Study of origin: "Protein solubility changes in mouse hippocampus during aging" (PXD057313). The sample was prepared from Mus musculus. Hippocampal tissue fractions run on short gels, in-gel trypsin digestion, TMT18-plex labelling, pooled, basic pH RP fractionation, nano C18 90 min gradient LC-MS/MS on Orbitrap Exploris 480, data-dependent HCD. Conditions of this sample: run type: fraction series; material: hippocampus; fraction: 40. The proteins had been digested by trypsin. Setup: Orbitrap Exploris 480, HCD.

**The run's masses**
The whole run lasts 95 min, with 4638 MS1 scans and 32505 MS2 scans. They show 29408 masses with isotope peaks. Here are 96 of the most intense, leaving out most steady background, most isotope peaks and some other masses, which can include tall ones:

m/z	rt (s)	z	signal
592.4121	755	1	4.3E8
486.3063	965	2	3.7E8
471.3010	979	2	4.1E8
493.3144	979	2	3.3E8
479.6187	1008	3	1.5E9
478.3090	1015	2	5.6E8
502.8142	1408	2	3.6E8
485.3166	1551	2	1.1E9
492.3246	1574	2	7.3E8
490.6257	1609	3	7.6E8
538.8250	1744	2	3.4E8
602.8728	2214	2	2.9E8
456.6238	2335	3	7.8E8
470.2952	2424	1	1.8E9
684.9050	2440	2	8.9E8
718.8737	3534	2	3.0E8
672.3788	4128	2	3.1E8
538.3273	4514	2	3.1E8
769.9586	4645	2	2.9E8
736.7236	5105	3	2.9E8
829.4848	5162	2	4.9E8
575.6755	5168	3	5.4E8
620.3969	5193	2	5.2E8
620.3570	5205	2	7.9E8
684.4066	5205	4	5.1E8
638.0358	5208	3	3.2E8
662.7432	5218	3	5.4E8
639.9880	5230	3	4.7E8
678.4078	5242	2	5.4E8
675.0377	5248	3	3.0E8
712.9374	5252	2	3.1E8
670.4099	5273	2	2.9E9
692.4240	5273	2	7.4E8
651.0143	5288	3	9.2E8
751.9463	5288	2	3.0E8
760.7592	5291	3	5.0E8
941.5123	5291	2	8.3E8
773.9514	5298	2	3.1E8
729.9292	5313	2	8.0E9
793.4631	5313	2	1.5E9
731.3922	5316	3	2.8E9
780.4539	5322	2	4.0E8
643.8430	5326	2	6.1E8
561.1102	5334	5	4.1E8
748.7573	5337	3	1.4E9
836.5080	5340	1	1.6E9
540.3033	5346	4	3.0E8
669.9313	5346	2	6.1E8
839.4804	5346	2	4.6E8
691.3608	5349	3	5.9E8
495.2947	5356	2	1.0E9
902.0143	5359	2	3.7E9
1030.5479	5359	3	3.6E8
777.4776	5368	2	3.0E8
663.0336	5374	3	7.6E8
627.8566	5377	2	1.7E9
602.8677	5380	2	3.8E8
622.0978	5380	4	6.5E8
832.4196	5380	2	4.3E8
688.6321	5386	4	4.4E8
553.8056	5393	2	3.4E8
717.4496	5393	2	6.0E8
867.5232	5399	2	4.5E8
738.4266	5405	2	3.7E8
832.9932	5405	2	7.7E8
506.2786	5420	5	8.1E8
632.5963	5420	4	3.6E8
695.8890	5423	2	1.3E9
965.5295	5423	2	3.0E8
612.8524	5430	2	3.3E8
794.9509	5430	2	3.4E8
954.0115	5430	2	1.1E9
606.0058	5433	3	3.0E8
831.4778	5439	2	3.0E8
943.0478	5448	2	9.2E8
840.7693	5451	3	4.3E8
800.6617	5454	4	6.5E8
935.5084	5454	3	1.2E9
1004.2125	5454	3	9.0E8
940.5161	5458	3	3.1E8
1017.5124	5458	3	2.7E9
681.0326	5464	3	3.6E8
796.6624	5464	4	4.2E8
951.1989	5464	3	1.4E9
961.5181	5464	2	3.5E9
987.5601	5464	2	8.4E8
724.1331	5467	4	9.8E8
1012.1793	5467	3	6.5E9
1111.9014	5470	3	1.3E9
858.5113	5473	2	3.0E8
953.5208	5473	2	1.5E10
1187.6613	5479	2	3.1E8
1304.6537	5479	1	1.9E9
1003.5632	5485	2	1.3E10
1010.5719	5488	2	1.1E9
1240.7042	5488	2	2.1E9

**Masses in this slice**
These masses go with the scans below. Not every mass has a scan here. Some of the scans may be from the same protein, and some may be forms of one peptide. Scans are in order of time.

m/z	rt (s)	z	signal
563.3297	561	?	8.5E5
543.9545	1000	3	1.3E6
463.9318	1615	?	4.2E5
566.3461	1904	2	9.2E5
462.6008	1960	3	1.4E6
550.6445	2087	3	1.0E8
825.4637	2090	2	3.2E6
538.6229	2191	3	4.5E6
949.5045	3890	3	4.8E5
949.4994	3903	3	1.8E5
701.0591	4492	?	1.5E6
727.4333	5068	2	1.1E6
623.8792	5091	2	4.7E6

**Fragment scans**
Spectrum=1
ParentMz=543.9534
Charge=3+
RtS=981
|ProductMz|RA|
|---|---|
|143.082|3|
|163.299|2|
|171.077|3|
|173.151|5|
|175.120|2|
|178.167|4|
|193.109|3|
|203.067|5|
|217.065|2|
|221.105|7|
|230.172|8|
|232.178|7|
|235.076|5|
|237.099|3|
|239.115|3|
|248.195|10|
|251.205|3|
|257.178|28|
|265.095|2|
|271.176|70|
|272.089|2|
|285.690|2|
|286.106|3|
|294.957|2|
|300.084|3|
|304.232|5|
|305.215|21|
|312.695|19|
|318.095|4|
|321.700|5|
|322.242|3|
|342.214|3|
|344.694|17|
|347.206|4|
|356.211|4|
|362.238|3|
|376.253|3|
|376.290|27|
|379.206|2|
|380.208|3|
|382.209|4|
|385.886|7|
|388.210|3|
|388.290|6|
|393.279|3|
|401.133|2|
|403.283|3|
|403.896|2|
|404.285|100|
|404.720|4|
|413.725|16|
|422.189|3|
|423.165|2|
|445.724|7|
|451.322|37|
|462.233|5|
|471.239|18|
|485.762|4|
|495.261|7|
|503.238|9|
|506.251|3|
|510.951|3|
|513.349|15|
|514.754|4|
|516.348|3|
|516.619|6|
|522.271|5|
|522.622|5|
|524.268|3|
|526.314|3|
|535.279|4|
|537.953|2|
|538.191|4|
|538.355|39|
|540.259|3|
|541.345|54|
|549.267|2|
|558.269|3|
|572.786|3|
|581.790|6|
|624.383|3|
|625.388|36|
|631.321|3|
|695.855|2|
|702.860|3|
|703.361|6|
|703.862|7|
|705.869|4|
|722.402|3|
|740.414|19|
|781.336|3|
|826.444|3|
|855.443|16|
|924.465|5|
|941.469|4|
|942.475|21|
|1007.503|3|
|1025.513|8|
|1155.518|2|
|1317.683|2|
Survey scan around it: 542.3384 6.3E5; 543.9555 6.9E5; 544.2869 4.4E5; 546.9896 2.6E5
Assignment: [TMTpro]-VHM[Oxidation]SDDSSK[TMTpro]
Assignment confidence: 0.99
Other possibilities: none
Protein: Ras association (RalGDS/AF-6) and pleckstrin homology domains 1 (Raph1, F2Z3U3)
Peak annotations: internal-SD (203.07), internal-M[Oxidation]S-18 (217.07), internal-M[Oxidation]S (235.08), b2^2 (271.18), internal-SDD-18 (300.08), intact tag (305.22), internal-SDD (318.10), b3^2 (344.69), a1 (376.29), b4-18^2 (379.21), b4^2 (388.21), b1 (404.29), b5^2 (445.72), y1 (451.32), b6^2 (503.24), a2 (513.35), p-64^3 (522.62), p-18^3 (537.95), y2 (538.36), b2 (541.35), b3-64 (624.38), y3 (625.39), y4-18 (722.40), y4 (740.41), b5-64 (826.44), y5 (855.44), y6-18 (924.47), b6-64 (941.47), y6 (942.48), y7-64 (1025.51)

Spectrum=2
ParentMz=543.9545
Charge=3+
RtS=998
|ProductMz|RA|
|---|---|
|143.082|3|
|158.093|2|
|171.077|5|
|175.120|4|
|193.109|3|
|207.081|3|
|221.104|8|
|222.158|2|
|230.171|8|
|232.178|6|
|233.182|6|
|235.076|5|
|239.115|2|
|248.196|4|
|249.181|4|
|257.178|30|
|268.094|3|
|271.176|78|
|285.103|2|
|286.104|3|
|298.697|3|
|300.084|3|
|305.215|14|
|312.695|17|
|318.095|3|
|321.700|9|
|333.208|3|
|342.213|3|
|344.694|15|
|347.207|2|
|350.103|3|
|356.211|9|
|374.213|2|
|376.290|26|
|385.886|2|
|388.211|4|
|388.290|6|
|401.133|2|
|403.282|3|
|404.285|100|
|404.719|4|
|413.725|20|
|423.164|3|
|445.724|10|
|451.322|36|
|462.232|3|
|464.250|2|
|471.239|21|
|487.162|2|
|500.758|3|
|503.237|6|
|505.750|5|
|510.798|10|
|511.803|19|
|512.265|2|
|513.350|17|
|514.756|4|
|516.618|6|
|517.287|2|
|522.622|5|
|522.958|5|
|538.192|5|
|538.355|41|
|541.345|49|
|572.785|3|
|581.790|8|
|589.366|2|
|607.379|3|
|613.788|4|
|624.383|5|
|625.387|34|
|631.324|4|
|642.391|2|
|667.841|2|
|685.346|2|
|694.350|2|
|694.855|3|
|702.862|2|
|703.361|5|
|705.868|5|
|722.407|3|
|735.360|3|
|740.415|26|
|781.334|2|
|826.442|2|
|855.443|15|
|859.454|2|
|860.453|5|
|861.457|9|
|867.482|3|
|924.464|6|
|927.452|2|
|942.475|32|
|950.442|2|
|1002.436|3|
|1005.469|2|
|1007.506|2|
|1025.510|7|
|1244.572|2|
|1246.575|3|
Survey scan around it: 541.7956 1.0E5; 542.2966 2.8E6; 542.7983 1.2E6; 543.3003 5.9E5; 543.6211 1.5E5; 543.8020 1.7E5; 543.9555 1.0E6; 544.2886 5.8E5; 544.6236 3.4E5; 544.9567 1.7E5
The same precursor as scan 1 and at about the same time. Recurring here: scan 1's b5^2, b6^2, y1, y2, y3, y4, y5 and y6.
Assignment: [TMTpro]-VHM[Oxidation]SDDSSK[TMTpro]
Assignment confidence: 0.99
Other possibilities: none
Protein: Ras association (RalGDS/AF-6) and pleckstrin homology domains 1 (Raph1, F2Z3U3)
Peak annotations: internal-M[Oxidation]S-28 (207.08), internal-M[Oxidation]S (235.08), b2^2 (271.18), internal-HM[Oxidation] (285.10), internal-SDD-18 (300.08), intact tag (305.22), internal-SDD (318.10), b3^2 (344.69), internal-M[Oxidation]SD (350.10), a1 (376.29), b4^2 (388.21), b1 (404.29), b5^2 (445.72), y1 (451.32), internal-HM[Oxidation]SD (487.16), b6^2 (503.24), a2 (513.35), p-64^3 (522.62), p-64^3 13C (522.96), y2 (538.36), b2 (541.35), y8-64^2 (581.79), y3-18 (607.38), y8^2 (613.79), b3-64 (624.38), y3 (625.39), y4-18 (722.41), y4 (740.42), b5-64 (826.44), y5 (855.44), y6-18 (924.46), y6 (942.48), b6 (1005.47), y7-64 (1025.51)

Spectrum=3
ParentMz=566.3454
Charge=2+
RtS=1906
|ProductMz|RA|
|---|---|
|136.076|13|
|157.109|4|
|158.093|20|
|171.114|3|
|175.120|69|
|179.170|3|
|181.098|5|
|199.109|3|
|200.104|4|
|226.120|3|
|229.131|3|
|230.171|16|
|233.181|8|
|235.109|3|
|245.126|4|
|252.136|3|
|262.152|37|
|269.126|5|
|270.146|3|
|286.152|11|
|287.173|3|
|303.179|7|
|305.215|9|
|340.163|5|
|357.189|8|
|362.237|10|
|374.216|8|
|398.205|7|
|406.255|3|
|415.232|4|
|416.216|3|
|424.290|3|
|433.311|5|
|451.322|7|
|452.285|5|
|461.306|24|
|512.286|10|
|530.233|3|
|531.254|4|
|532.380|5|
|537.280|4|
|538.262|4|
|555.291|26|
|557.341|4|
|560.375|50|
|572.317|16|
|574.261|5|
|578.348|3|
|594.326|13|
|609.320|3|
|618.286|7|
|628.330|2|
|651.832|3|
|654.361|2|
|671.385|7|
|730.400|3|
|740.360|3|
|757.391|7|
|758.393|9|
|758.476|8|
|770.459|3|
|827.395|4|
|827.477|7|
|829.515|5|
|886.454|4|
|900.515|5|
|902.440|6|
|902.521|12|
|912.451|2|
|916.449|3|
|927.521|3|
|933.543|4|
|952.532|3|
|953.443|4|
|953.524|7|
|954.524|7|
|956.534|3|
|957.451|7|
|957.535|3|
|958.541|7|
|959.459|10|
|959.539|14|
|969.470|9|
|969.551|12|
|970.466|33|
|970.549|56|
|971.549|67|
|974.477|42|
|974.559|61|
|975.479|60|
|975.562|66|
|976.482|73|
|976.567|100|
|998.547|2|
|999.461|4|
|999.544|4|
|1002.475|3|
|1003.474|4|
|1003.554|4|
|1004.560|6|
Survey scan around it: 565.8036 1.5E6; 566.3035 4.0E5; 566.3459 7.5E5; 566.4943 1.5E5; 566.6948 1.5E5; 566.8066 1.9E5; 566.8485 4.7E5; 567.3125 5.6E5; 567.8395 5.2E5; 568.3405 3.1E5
Assignment: [TMTpro]-GVVPTAQR
Assignment confidence: 0.99
Other possibilities: none
Protein: Brain mitochondrial carrier protein 1 (Slc25a14, Q9Z2B2)
Peak annotations: y1-18 (157.11), y1-17 (158.09), y1 (175.12), y4-18^2 (229.13), internal-PTA-18 (252.14), internal-PTA (270.15), y2-17 (286.15), y2 (303.18), intact tag (305.22), y3-17 (357.19), b1 (362.24), y3 (374.22), internal-PTAQ (398.21), a2 (433.31), b2 (461.31), a3 (532.38), y5-17 (555.29), p-18^2 (557.34), b3 (560.38), y5 (572.32), y6-17 (654.36), y6 (671.39), b5 (758.48), y7 (770.46), b6 (829.52)

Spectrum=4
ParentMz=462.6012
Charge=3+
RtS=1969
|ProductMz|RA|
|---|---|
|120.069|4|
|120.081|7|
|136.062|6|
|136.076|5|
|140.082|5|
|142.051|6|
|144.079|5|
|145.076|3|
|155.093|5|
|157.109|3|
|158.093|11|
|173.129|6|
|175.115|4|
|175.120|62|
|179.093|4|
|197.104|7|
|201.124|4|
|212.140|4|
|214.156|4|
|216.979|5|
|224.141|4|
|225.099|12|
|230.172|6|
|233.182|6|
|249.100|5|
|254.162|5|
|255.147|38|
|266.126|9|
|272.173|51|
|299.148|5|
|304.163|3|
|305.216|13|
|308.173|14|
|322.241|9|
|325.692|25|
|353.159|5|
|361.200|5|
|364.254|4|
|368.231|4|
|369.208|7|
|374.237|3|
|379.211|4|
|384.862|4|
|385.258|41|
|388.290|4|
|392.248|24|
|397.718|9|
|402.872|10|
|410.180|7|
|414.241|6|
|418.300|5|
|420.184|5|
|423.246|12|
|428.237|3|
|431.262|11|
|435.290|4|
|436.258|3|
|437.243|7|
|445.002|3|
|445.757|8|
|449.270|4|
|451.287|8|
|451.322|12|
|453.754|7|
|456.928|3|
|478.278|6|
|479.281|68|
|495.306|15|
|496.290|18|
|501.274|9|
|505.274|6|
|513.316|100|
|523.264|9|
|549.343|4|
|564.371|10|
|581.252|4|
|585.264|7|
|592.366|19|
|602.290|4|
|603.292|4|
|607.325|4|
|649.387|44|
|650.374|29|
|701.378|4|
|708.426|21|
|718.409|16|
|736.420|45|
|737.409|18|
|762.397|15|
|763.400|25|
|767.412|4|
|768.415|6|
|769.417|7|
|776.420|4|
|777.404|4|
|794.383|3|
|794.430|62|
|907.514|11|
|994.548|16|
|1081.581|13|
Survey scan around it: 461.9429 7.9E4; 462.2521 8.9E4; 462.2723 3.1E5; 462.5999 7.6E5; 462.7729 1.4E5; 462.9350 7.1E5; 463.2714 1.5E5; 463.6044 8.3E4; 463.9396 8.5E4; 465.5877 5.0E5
Assignment: [TMTpro]-SSLGSHQLPR
Assignment confidence: 0.99
Other possibilities: none
Protein: BAG family molecular chaperone regulator 3 (Bag3, Q9JLV1)
Peak annotations: y1-18 (157.11), y1-17 (158.09), internal-SL-28 (173.13), y1 (175.12), internal-SH-28 (197.10), internal-SL (201.12), internal-SH (225.10), y2-18 (254.16), y2-17 (255.15), internal-HQ (266.13), y2 (272.17), intact tag (305.22), y5^2 (325.69), internal-SHQ (353.16), a1 (364.25), y3-17 (368.23), y6^2 (369.21), internal-HQL (379.21), y3 (385.26), b1 (392.25), y7^2 (397.72), internal-GSHQ (410.18), b6-18^2 (428.24), b6^2 (437.24), a2 (451.29), p-17^3 (456.93), b2 (479.28), y4-18 (495.31), y4-17 (496.29), b7^2 (501.27), y4 (513.32), a3 (564.37), b3 (592.37), b4 (649.39), y5 (650.37), a5 (708.43), b5-18 (718.41), b5 (736.42), y6 (737.41), y7-18 (776.42), y7-17 (777.40), y7 (794.43), y8 (907.51), y9 (994.55)

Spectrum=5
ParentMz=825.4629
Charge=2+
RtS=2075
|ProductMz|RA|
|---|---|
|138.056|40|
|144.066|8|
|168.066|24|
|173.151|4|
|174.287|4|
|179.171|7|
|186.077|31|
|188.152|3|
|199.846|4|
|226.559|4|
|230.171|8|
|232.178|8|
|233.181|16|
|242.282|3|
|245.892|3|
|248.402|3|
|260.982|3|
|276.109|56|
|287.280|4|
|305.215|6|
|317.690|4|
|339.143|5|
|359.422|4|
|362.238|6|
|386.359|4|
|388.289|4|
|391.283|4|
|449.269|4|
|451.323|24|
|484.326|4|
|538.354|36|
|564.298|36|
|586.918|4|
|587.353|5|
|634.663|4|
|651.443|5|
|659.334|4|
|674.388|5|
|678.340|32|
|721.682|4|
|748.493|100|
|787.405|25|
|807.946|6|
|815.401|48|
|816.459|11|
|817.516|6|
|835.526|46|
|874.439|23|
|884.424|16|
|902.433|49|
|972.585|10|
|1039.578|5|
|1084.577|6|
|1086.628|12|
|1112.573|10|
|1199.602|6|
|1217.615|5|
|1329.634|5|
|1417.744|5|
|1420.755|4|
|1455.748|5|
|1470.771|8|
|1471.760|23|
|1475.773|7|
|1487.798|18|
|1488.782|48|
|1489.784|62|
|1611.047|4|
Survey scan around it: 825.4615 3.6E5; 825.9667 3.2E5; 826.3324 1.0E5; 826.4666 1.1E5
Assignment: [TMTpro]-GSDNHSPISK[TMTpro]
Assignment confidence: 0.99
Other possibilities: none
Protein: Contactin-1 (Cntn1, P12960)
Peak annotations: intact tag (305.22), internal-NHS (339.14), b1 (362.24), b2 (449.27), y1 (451.32), y2 (538.35), b3 (564.30), y3 (651.44), b4 (678.34), y4 (748.49), a5 (787.41), b5 (815.40), p-18^2 (816.46), y5-18 (817.52), y5 (835.53), a6 (874.44), b6-18 (884.42), b6 (902.43), y6 (972.59), a8 (1084.58), y7 (1086.63), b8 (1112.57), b9 (1199.60)

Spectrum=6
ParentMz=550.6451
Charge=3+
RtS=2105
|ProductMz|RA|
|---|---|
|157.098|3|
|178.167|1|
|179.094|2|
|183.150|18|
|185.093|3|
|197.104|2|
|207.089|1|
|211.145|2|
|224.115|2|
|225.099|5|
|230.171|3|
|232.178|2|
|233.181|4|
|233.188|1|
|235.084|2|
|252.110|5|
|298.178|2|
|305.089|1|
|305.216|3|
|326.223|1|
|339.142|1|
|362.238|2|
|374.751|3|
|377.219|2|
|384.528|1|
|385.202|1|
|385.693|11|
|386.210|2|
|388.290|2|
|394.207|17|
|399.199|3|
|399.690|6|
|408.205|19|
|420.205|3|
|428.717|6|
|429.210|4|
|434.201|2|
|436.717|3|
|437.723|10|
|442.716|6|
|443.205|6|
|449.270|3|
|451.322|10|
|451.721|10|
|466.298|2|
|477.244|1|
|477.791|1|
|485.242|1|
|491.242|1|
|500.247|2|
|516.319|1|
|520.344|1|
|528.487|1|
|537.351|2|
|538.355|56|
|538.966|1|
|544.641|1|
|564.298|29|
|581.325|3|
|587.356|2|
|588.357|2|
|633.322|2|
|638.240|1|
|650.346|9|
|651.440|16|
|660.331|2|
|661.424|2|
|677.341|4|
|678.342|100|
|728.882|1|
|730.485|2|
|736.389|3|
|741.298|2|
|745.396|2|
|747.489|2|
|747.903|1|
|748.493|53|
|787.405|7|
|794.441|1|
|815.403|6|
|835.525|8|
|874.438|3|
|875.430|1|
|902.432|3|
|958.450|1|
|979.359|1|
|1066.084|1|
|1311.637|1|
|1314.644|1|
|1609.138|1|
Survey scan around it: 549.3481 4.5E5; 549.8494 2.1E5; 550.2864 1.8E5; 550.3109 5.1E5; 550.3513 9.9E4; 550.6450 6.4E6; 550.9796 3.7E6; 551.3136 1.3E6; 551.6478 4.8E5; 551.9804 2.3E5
The same neutral mass as scan 5, in a different charge state. Recurring here: that scan's b4, b5, b6, y1, y2, y3, y4 and y5.
Assignment: [TMTpro]-GSDNHSPISK[TMTpro]
Assignment confidence: 0.99
Other possibilities: none
Protein: Contactin-1 (Cntn1, P12960)
Peak annotations: internal-SP-28 (157.10), internal-PI-28 (183.15), internal-SP (185.09), internal-HS-28 (197.10), internal-HS-18 (207.09), internal-PI (211.15), internal-NH-28 (224.12), internal-HS (225.10), internal-NH (252.11), internal-SPI (298.18), intact tag (305.22), y3^2 (326.22), internal-NHS (339.14), b1 (362.24), y4^2 (374.75), b5-18^2 (399.20), b5-17^2 (399.69), b5^2 (408.21), b6-18^2 (442.72), b6-17^2 (443.21), b2 (449.27), y1 (451.32), b6^2 (451.72), y6-18^2 (477.79), b7-18^2 (491.24), b7^2 (500.25), y2-18 (520.34), y2 (538.36), p-18^3 (544.64), b3 (564.30), a4 (650.35), y3 (651.44), b4-18 (660.33), b4 (678.34), y4-18 (730.49), y4 (748.49), a5 (787.41), b5 (815.40), y5 (835.53), a6 (874.44), b6 (902.43)

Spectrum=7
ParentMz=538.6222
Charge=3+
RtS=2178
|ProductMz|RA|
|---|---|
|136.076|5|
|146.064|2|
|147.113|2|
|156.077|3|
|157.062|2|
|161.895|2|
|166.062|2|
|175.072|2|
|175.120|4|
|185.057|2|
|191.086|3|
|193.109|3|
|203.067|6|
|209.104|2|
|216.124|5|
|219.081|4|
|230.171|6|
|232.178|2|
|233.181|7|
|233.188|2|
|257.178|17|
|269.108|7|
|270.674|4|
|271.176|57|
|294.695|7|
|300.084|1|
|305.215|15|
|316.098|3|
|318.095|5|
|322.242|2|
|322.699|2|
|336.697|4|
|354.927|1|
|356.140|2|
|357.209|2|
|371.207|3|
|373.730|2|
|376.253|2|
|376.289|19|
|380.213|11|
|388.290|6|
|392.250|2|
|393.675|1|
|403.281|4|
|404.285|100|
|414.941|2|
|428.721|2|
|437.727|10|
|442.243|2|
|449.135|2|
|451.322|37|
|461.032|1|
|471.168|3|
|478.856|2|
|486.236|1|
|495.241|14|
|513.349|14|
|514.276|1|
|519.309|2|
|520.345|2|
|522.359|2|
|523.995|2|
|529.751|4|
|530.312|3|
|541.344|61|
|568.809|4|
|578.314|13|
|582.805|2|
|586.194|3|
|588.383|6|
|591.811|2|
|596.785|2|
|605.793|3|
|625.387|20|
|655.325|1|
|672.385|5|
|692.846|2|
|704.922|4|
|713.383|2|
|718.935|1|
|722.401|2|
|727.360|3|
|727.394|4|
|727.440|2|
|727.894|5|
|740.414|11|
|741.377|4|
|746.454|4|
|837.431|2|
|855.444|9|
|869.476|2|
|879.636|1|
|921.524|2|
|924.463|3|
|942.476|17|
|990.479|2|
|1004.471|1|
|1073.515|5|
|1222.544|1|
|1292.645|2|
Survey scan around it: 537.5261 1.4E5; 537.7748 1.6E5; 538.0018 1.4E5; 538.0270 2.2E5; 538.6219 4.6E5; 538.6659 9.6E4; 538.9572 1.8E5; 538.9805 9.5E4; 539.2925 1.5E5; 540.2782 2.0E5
Compared with scan 1, the neutral mass is about 15.99 Da lighter. Shared peaks include that scan's b1, b2, b2^2, y1, y3, y4, y5 and y6. Moved by the same mass, divided by the ion's charge: that scan's b3^2 to 336.70, b4^2 to 380.21, b5^2 to 437.73, b6^2 to 495.24.
Assignment: [TMTpro]-VHMSDDSSK[TMTpro]
Assignment confidence: 0.99
Other possibilities: none
Protein: Ras association (RalGDS/AF-6) and pleckstrin homology domains 1 (Raph1, F2Z3U3)
Peak annotations: internal-SS-18 (157.06), internal-SS (175.07), internal-SD-18 (185.06), internal-MS-28 (191.09), internal-SD (203.07), internal-MS (219.08), internal-HM (269.11), b2^2 (271.18), internal-SDD-18 (300.08), intact tag (305.22), internal-SDD (318.10), b3^2 (336.70), internal-HMS (356.14), b4-18^2 (371.21), a1 (376.29), b4^2 (380.21), b1 (404.29), b5-18^2 (428.72), b5^2 (437.73), internal-MSDD (449.14), y1 (451.32), internal-HMSD (471.17), b6-18^2 (486.24), b6^2 (495.24), a2 (513.35), y2-18 (520.35), b7-18^2 (529.75), b2 (541.34), y8-18^2 (596.79), y8^2 (605.79), y3 (625.39), b3 (672.39), y4-18 (722.40), y4 (740.41), y5-18 (837.43), y5 (855.44), y6-18 (924.46), y6 (942.48), y7 (1073.52)

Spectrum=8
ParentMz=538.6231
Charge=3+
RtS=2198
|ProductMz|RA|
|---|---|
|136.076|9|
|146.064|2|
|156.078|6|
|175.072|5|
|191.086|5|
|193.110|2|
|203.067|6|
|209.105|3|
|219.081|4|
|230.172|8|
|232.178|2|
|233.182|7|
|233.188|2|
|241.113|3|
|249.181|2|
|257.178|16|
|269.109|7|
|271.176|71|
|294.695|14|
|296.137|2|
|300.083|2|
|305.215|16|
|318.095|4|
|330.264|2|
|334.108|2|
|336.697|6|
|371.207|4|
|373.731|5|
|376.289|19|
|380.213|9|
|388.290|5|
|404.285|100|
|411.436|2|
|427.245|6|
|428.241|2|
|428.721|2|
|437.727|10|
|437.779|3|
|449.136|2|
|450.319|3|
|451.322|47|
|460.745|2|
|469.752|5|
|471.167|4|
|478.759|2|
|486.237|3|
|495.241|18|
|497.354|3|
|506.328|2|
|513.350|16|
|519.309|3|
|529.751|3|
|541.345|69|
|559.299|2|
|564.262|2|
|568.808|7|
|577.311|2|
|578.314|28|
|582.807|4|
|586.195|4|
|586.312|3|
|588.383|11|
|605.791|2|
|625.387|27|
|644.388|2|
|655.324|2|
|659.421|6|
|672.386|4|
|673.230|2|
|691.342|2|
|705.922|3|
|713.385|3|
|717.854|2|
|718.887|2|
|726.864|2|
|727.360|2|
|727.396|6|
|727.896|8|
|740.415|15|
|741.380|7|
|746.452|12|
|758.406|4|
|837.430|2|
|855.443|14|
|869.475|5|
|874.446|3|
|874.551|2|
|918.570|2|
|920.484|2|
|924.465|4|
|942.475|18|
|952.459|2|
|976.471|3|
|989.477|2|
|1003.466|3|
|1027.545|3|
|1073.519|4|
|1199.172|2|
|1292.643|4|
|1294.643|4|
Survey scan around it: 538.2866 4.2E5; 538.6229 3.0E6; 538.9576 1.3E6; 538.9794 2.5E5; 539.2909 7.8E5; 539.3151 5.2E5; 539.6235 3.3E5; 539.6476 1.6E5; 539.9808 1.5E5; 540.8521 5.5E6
Same precursor as scan 7 and at about the same time. Shared peaks include scan 7's b6^2, y1, y3, y4, y5, y6, y7 and y8^2.
Assignment: [TMTpro]-VHMSDDSSK[TMTpro]
Assignment confidence: 0.99
Other possibilities: none
Protein: Ras association (RalGDS/AF-6) and pleckstrin homology domains 1 (Raph1, F2Z3U3)
Peak annotations: internal-SS (175.07), internal-MS-28 (191.09), internal-SD (203.07), internal-MS (219.08), internal-HM-28 (241.11), internal-HM (269.11), b2^2 (271.18), internal-SDD-18 (300.08), intact tag (305.22), internal-SDD (318.10), internal-MSD (334.11), b3^2 (336.70), b4-18^2 (371.21), a1 (376.29), b4^2 (380.21), b1 (404.29), b5-18^2 (428.72), b5^2 (437.73), internal-MSDD (449.14), y1 (451.32), internal-HMSD (471.17), b6-18^2 (486.24), b6^2 (495.24), a2 (513.35), b7-18^2 (529.75), b2 (541.35), y8^2 (605.79), y3 (625.39), a3 (644.39), b3 (672.39), y4 (740.42), y5-18 (837.43), y5 (855.44), b5 (874.45), y6-18 (924.47), y6 (942.48), b6 (989.48), y7 (1073.52)

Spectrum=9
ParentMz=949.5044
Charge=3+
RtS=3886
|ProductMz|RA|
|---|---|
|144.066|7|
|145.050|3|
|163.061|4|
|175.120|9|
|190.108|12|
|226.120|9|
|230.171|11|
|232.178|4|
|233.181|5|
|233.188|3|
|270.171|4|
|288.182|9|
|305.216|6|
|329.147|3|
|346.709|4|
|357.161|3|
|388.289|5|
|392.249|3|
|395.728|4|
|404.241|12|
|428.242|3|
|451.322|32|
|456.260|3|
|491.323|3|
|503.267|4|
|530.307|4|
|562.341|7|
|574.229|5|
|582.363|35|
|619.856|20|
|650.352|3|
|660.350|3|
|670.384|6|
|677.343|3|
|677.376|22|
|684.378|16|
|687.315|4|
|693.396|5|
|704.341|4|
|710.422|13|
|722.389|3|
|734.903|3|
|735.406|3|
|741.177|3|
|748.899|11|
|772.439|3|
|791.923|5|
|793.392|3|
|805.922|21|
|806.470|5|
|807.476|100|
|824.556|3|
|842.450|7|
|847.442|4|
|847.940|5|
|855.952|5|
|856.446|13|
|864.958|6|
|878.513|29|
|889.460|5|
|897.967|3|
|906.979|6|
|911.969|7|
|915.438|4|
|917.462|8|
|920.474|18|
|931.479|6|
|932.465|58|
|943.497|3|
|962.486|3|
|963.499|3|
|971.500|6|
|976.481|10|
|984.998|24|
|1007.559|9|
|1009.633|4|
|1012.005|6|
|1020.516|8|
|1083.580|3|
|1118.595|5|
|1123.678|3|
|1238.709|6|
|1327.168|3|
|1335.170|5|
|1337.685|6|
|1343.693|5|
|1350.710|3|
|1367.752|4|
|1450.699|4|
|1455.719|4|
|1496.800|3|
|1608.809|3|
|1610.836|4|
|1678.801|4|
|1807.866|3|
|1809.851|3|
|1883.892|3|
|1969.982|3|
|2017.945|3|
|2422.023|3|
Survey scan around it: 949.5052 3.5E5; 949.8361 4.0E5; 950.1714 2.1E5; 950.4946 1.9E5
Assignment: [TMTpro]-SK[TMTpro]GQNDEENTQEAPQMK[TMTpro]
Assignment confidence: 0.99
Other possibilities: none
Protein: ADP-ribose glycohydrolase MACROD2 (Macrod2, Q3UYG8)
Peak annotations: internal-PQ (226.12), intact tag (305.22), internal-QEA (329.15), internal-PQM (357.16), b1 (392.25), y4-17^2 (395.73), y4^2 (404.24), y1 (451.32), b5^2 (562.34), y2 (582.36), b6^2 (619.86), b7^2 (684.38), y3-17 (693.40), y3 (710.42), b8^2 (748.90), b9^2 (805.92), y4 (807.48), b2 (824.56), b10-18^2 (847.44), b10-17^2 (847.94), b10^2 (856.45), y5 (878.51), b11-17^2 (911.97), b11^2 (920.47), p-18^3 (943.50), b12-17^2 (976.48), b12^2 (985.00), y6 (1007.56), b4 (1009.63), b13-17^2 (1012.01), b13^2 (1020.52), y7-17 (1118.60), b5 (1123.68), b6 (1238.71), y9 (1350.71), b7 (1367.75), b8 (1496.80), y11 (1608.81), b9 (1610.84)

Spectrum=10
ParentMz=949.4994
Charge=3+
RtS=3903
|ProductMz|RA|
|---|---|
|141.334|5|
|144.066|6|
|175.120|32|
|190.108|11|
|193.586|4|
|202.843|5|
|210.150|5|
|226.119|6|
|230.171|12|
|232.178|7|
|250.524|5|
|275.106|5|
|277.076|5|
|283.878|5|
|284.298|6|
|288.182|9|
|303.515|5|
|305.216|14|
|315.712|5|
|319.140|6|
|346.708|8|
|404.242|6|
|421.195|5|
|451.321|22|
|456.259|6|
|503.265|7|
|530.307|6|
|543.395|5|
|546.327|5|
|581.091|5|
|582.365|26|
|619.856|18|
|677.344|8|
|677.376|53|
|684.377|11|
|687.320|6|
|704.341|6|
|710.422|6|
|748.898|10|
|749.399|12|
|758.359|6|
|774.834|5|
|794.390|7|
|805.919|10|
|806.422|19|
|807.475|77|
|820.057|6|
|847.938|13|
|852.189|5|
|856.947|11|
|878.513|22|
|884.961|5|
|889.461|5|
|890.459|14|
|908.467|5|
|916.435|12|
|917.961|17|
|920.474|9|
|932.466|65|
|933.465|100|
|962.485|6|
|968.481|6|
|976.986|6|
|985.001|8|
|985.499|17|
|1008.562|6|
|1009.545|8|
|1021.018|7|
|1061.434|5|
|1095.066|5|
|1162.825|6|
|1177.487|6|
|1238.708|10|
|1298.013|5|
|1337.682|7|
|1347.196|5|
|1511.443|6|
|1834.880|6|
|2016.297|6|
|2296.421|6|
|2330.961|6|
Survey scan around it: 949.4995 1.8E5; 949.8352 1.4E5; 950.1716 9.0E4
The same precursor as scan 9 and at about the same time. The peaks in common include scan 9's b11^2, b12^2, y1, y2, y3, y4, y4^2 and y5.
Assignment: [TMTpro]-SK[TMTpro]GQNDEENTQEAPQMK[TMTpro]
Assignment confidence: 0.99
Other possibilities: none
Protein: ADP-ribose glycohydrolase MACROD2 (Macrod2, Q3UYG8)
Peak annotations: intact tag (305.22), y4^2 (404.24), y1 (451.32), y2 (582.37), b6^2 (619.86), b7^2 (684.38), y3 (710.42), b8^2 (748.90), b8^2 13C (749.40), b9^2 (805.92), b9^2 13C (806.42), y4 (807.48), b10-17^2 (847.94), y5 (878.51), b11^2 (920.47), b12^2 (985.00), b12^2 13C (985.50), b6 (1238.71)

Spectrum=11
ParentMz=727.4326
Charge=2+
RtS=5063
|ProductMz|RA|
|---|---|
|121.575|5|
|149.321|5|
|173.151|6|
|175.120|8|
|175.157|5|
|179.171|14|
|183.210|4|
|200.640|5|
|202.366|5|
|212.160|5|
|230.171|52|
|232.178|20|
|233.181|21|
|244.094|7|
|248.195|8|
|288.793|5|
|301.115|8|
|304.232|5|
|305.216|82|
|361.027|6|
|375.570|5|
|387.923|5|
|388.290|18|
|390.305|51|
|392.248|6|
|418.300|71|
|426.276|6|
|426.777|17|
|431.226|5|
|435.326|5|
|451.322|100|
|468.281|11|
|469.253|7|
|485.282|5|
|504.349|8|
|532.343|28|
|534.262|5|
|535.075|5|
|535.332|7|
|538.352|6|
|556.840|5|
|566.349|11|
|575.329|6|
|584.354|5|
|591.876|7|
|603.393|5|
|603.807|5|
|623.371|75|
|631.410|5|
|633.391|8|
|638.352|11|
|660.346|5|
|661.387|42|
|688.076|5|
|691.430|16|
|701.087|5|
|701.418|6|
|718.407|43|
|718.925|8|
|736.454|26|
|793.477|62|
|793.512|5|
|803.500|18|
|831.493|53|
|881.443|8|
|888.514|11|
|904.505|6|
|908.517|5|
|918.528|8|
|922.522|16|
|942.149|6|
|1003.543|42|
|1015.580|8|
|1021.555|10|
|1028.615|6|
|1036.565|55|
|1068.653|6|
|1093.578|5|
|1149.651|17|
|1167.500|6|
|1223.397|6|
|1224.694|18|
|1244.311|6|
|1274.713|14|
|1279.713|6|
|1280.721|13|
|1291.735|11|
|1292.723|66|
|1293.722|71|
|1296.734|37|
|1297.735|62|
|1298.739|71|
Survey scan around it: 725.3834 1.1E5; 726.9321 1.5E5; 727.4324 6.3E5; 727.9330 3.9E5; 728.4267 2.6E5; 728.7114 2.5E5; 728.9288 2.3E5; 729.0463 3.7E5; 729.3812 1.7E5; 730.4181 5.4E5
Assignment: [TMTpro]-INEGIGDK[TMTpro]
Assignment confidence: 0.99
Other possibilities: none
Protein: ATP-dependent translocase ABCB1 (Abcb1a, P21447)
Peak annotations: internal-NE (244.09), internal-NEG (301.12), intact tag (305.22), a1 (390.31), b1 (418.30), y1 (451.32), a2 (504.35), b2 (532.34), y2 (566.35), y3 (623.37), a3 (633.39), b3 (661.39), b4 (718.41), p-17^2 (718.93), y4 (736.45), y5 (793.48), a5 (803.50), b5 (831.49), b6 (888.51), y6-18 (904.51), y6 (922.52), b7 (1003.54), y7 (1036.57)

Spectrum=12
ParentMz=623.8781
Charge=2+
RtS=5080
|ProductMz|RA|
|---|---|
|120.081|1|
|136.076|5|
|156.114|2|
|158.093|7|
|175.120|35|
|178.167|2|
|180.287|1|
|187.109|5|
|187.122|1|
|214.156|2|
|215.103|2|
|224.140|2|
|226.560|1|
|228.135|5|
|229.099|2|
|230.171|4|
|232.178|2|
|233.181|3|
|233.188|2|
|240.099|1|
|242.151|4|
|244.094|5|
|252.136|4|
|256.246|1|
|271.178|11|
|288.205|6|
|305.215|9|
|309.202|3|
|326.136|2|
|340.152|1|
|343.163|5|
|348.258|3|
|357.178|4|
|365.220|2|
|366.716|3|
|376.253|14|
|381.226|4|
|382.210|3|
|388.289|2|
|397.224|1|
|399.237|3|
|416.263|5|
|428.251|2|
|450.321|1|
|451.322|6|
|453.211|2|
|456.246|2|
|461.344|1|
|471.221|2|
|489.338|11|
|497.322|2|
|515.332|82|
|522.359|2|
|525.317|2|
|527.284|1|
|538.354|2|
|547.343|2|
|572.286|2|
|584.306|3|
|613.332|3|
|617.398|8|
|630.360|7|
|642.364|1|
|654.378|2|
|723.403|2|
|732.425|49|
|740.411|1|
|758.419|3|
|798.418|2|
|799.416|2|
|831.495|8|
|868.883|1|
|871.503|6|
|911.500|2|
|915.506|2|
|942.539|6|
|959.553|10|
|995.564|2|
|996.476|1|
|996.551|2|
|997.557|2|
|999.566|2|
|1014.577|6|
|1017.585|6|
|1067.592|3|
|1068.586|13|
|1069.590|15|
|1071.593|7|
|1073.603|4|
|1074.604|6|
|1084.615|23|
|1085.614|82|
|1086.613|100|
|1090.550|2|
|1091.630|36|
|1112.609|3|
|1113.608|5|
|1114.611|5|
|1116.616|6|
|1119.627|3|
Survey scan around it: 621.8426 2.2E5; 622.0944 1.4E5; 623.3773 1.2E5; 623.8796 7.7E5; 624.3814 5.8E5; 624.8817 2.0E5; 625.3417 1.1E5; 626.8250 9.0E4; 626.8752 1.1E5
Assignment: [TMTpro]-ALQDVQIR
Assignment confidence: 0.99
Other possibilities: none
Protein: Enhancer of mRNA-decapping protein 4 (Edc4, Q3UJB9)
Peak annotations: y1-17 (158.09), y1 (175.12), y2-17 (271.18), y2 (288.21), intact tag (305.22), internal-QDV (343.16), a1 (348.26), internal-LQD (357.18), b1 (376.25), y3-17 (399.24), y3 (416.26), internal-LQDV (456.25), a2 (461.34), internal-QDVQ (471.22), b2 (489.34), y4-18 (497.32), y4 (515.33), y5-17 (613.33), b3 (617.40), y5 (630.36), b4 (732.43), y6-18 (740.41), y6 (758.42), b5 (831.50), y7 (871.50), b6 (959.55)

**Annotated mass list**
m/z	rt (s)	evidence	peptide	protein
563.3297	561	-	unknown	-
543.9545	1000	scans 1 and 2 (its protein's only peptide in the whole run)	[TMTpro]-VHM[Oxidation]SDDSSK[TMTpro]	Raph1 (rests on one peptide)
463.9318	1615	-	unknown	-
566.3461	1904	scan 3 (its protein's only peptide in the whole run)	[TMTpro]-GVVPTAQR	Slc25a14 (rests on one peptide)
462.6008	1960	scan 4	[TMTpro]-SSLGSHQLPR	Bag3
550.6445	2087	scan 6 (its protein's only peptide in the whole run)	[TMTpro]-GSDNHSPISK[TMTpro]	Cntn1 (rests on one peptide)
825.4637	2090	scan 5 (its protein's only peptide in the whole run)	[TMTpro]-GSDNHSPISK[TMTpro]	Cntn1 (rests on one peptide)
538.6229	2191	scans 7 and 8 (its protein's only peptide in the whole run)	[TMTpro]-VHMSDDSSK[TMTpro]	Raph1 (rests on one peptide)
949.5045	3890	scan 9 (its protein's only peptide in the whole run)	[TMTpro]-SK[TMTpro]GQNDEENTQEAPQMK[TMTpro]	Macrod2 (rests on one peptide)
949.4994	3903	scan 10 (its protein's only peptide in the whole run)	[TMTpro]-SK[TMTpro]GQNDEENTQEAPQMK[TMTpro]	Macrod2 (rests on one peptide)
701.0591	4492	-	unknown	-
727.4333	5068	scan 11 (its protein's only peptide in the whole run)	[TMTpro]-INEGIGDK[TMTpro]	Abcb1a (rests on one peptide)
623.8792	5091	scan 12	[TMTpro]-ALQDVQIR	Edc4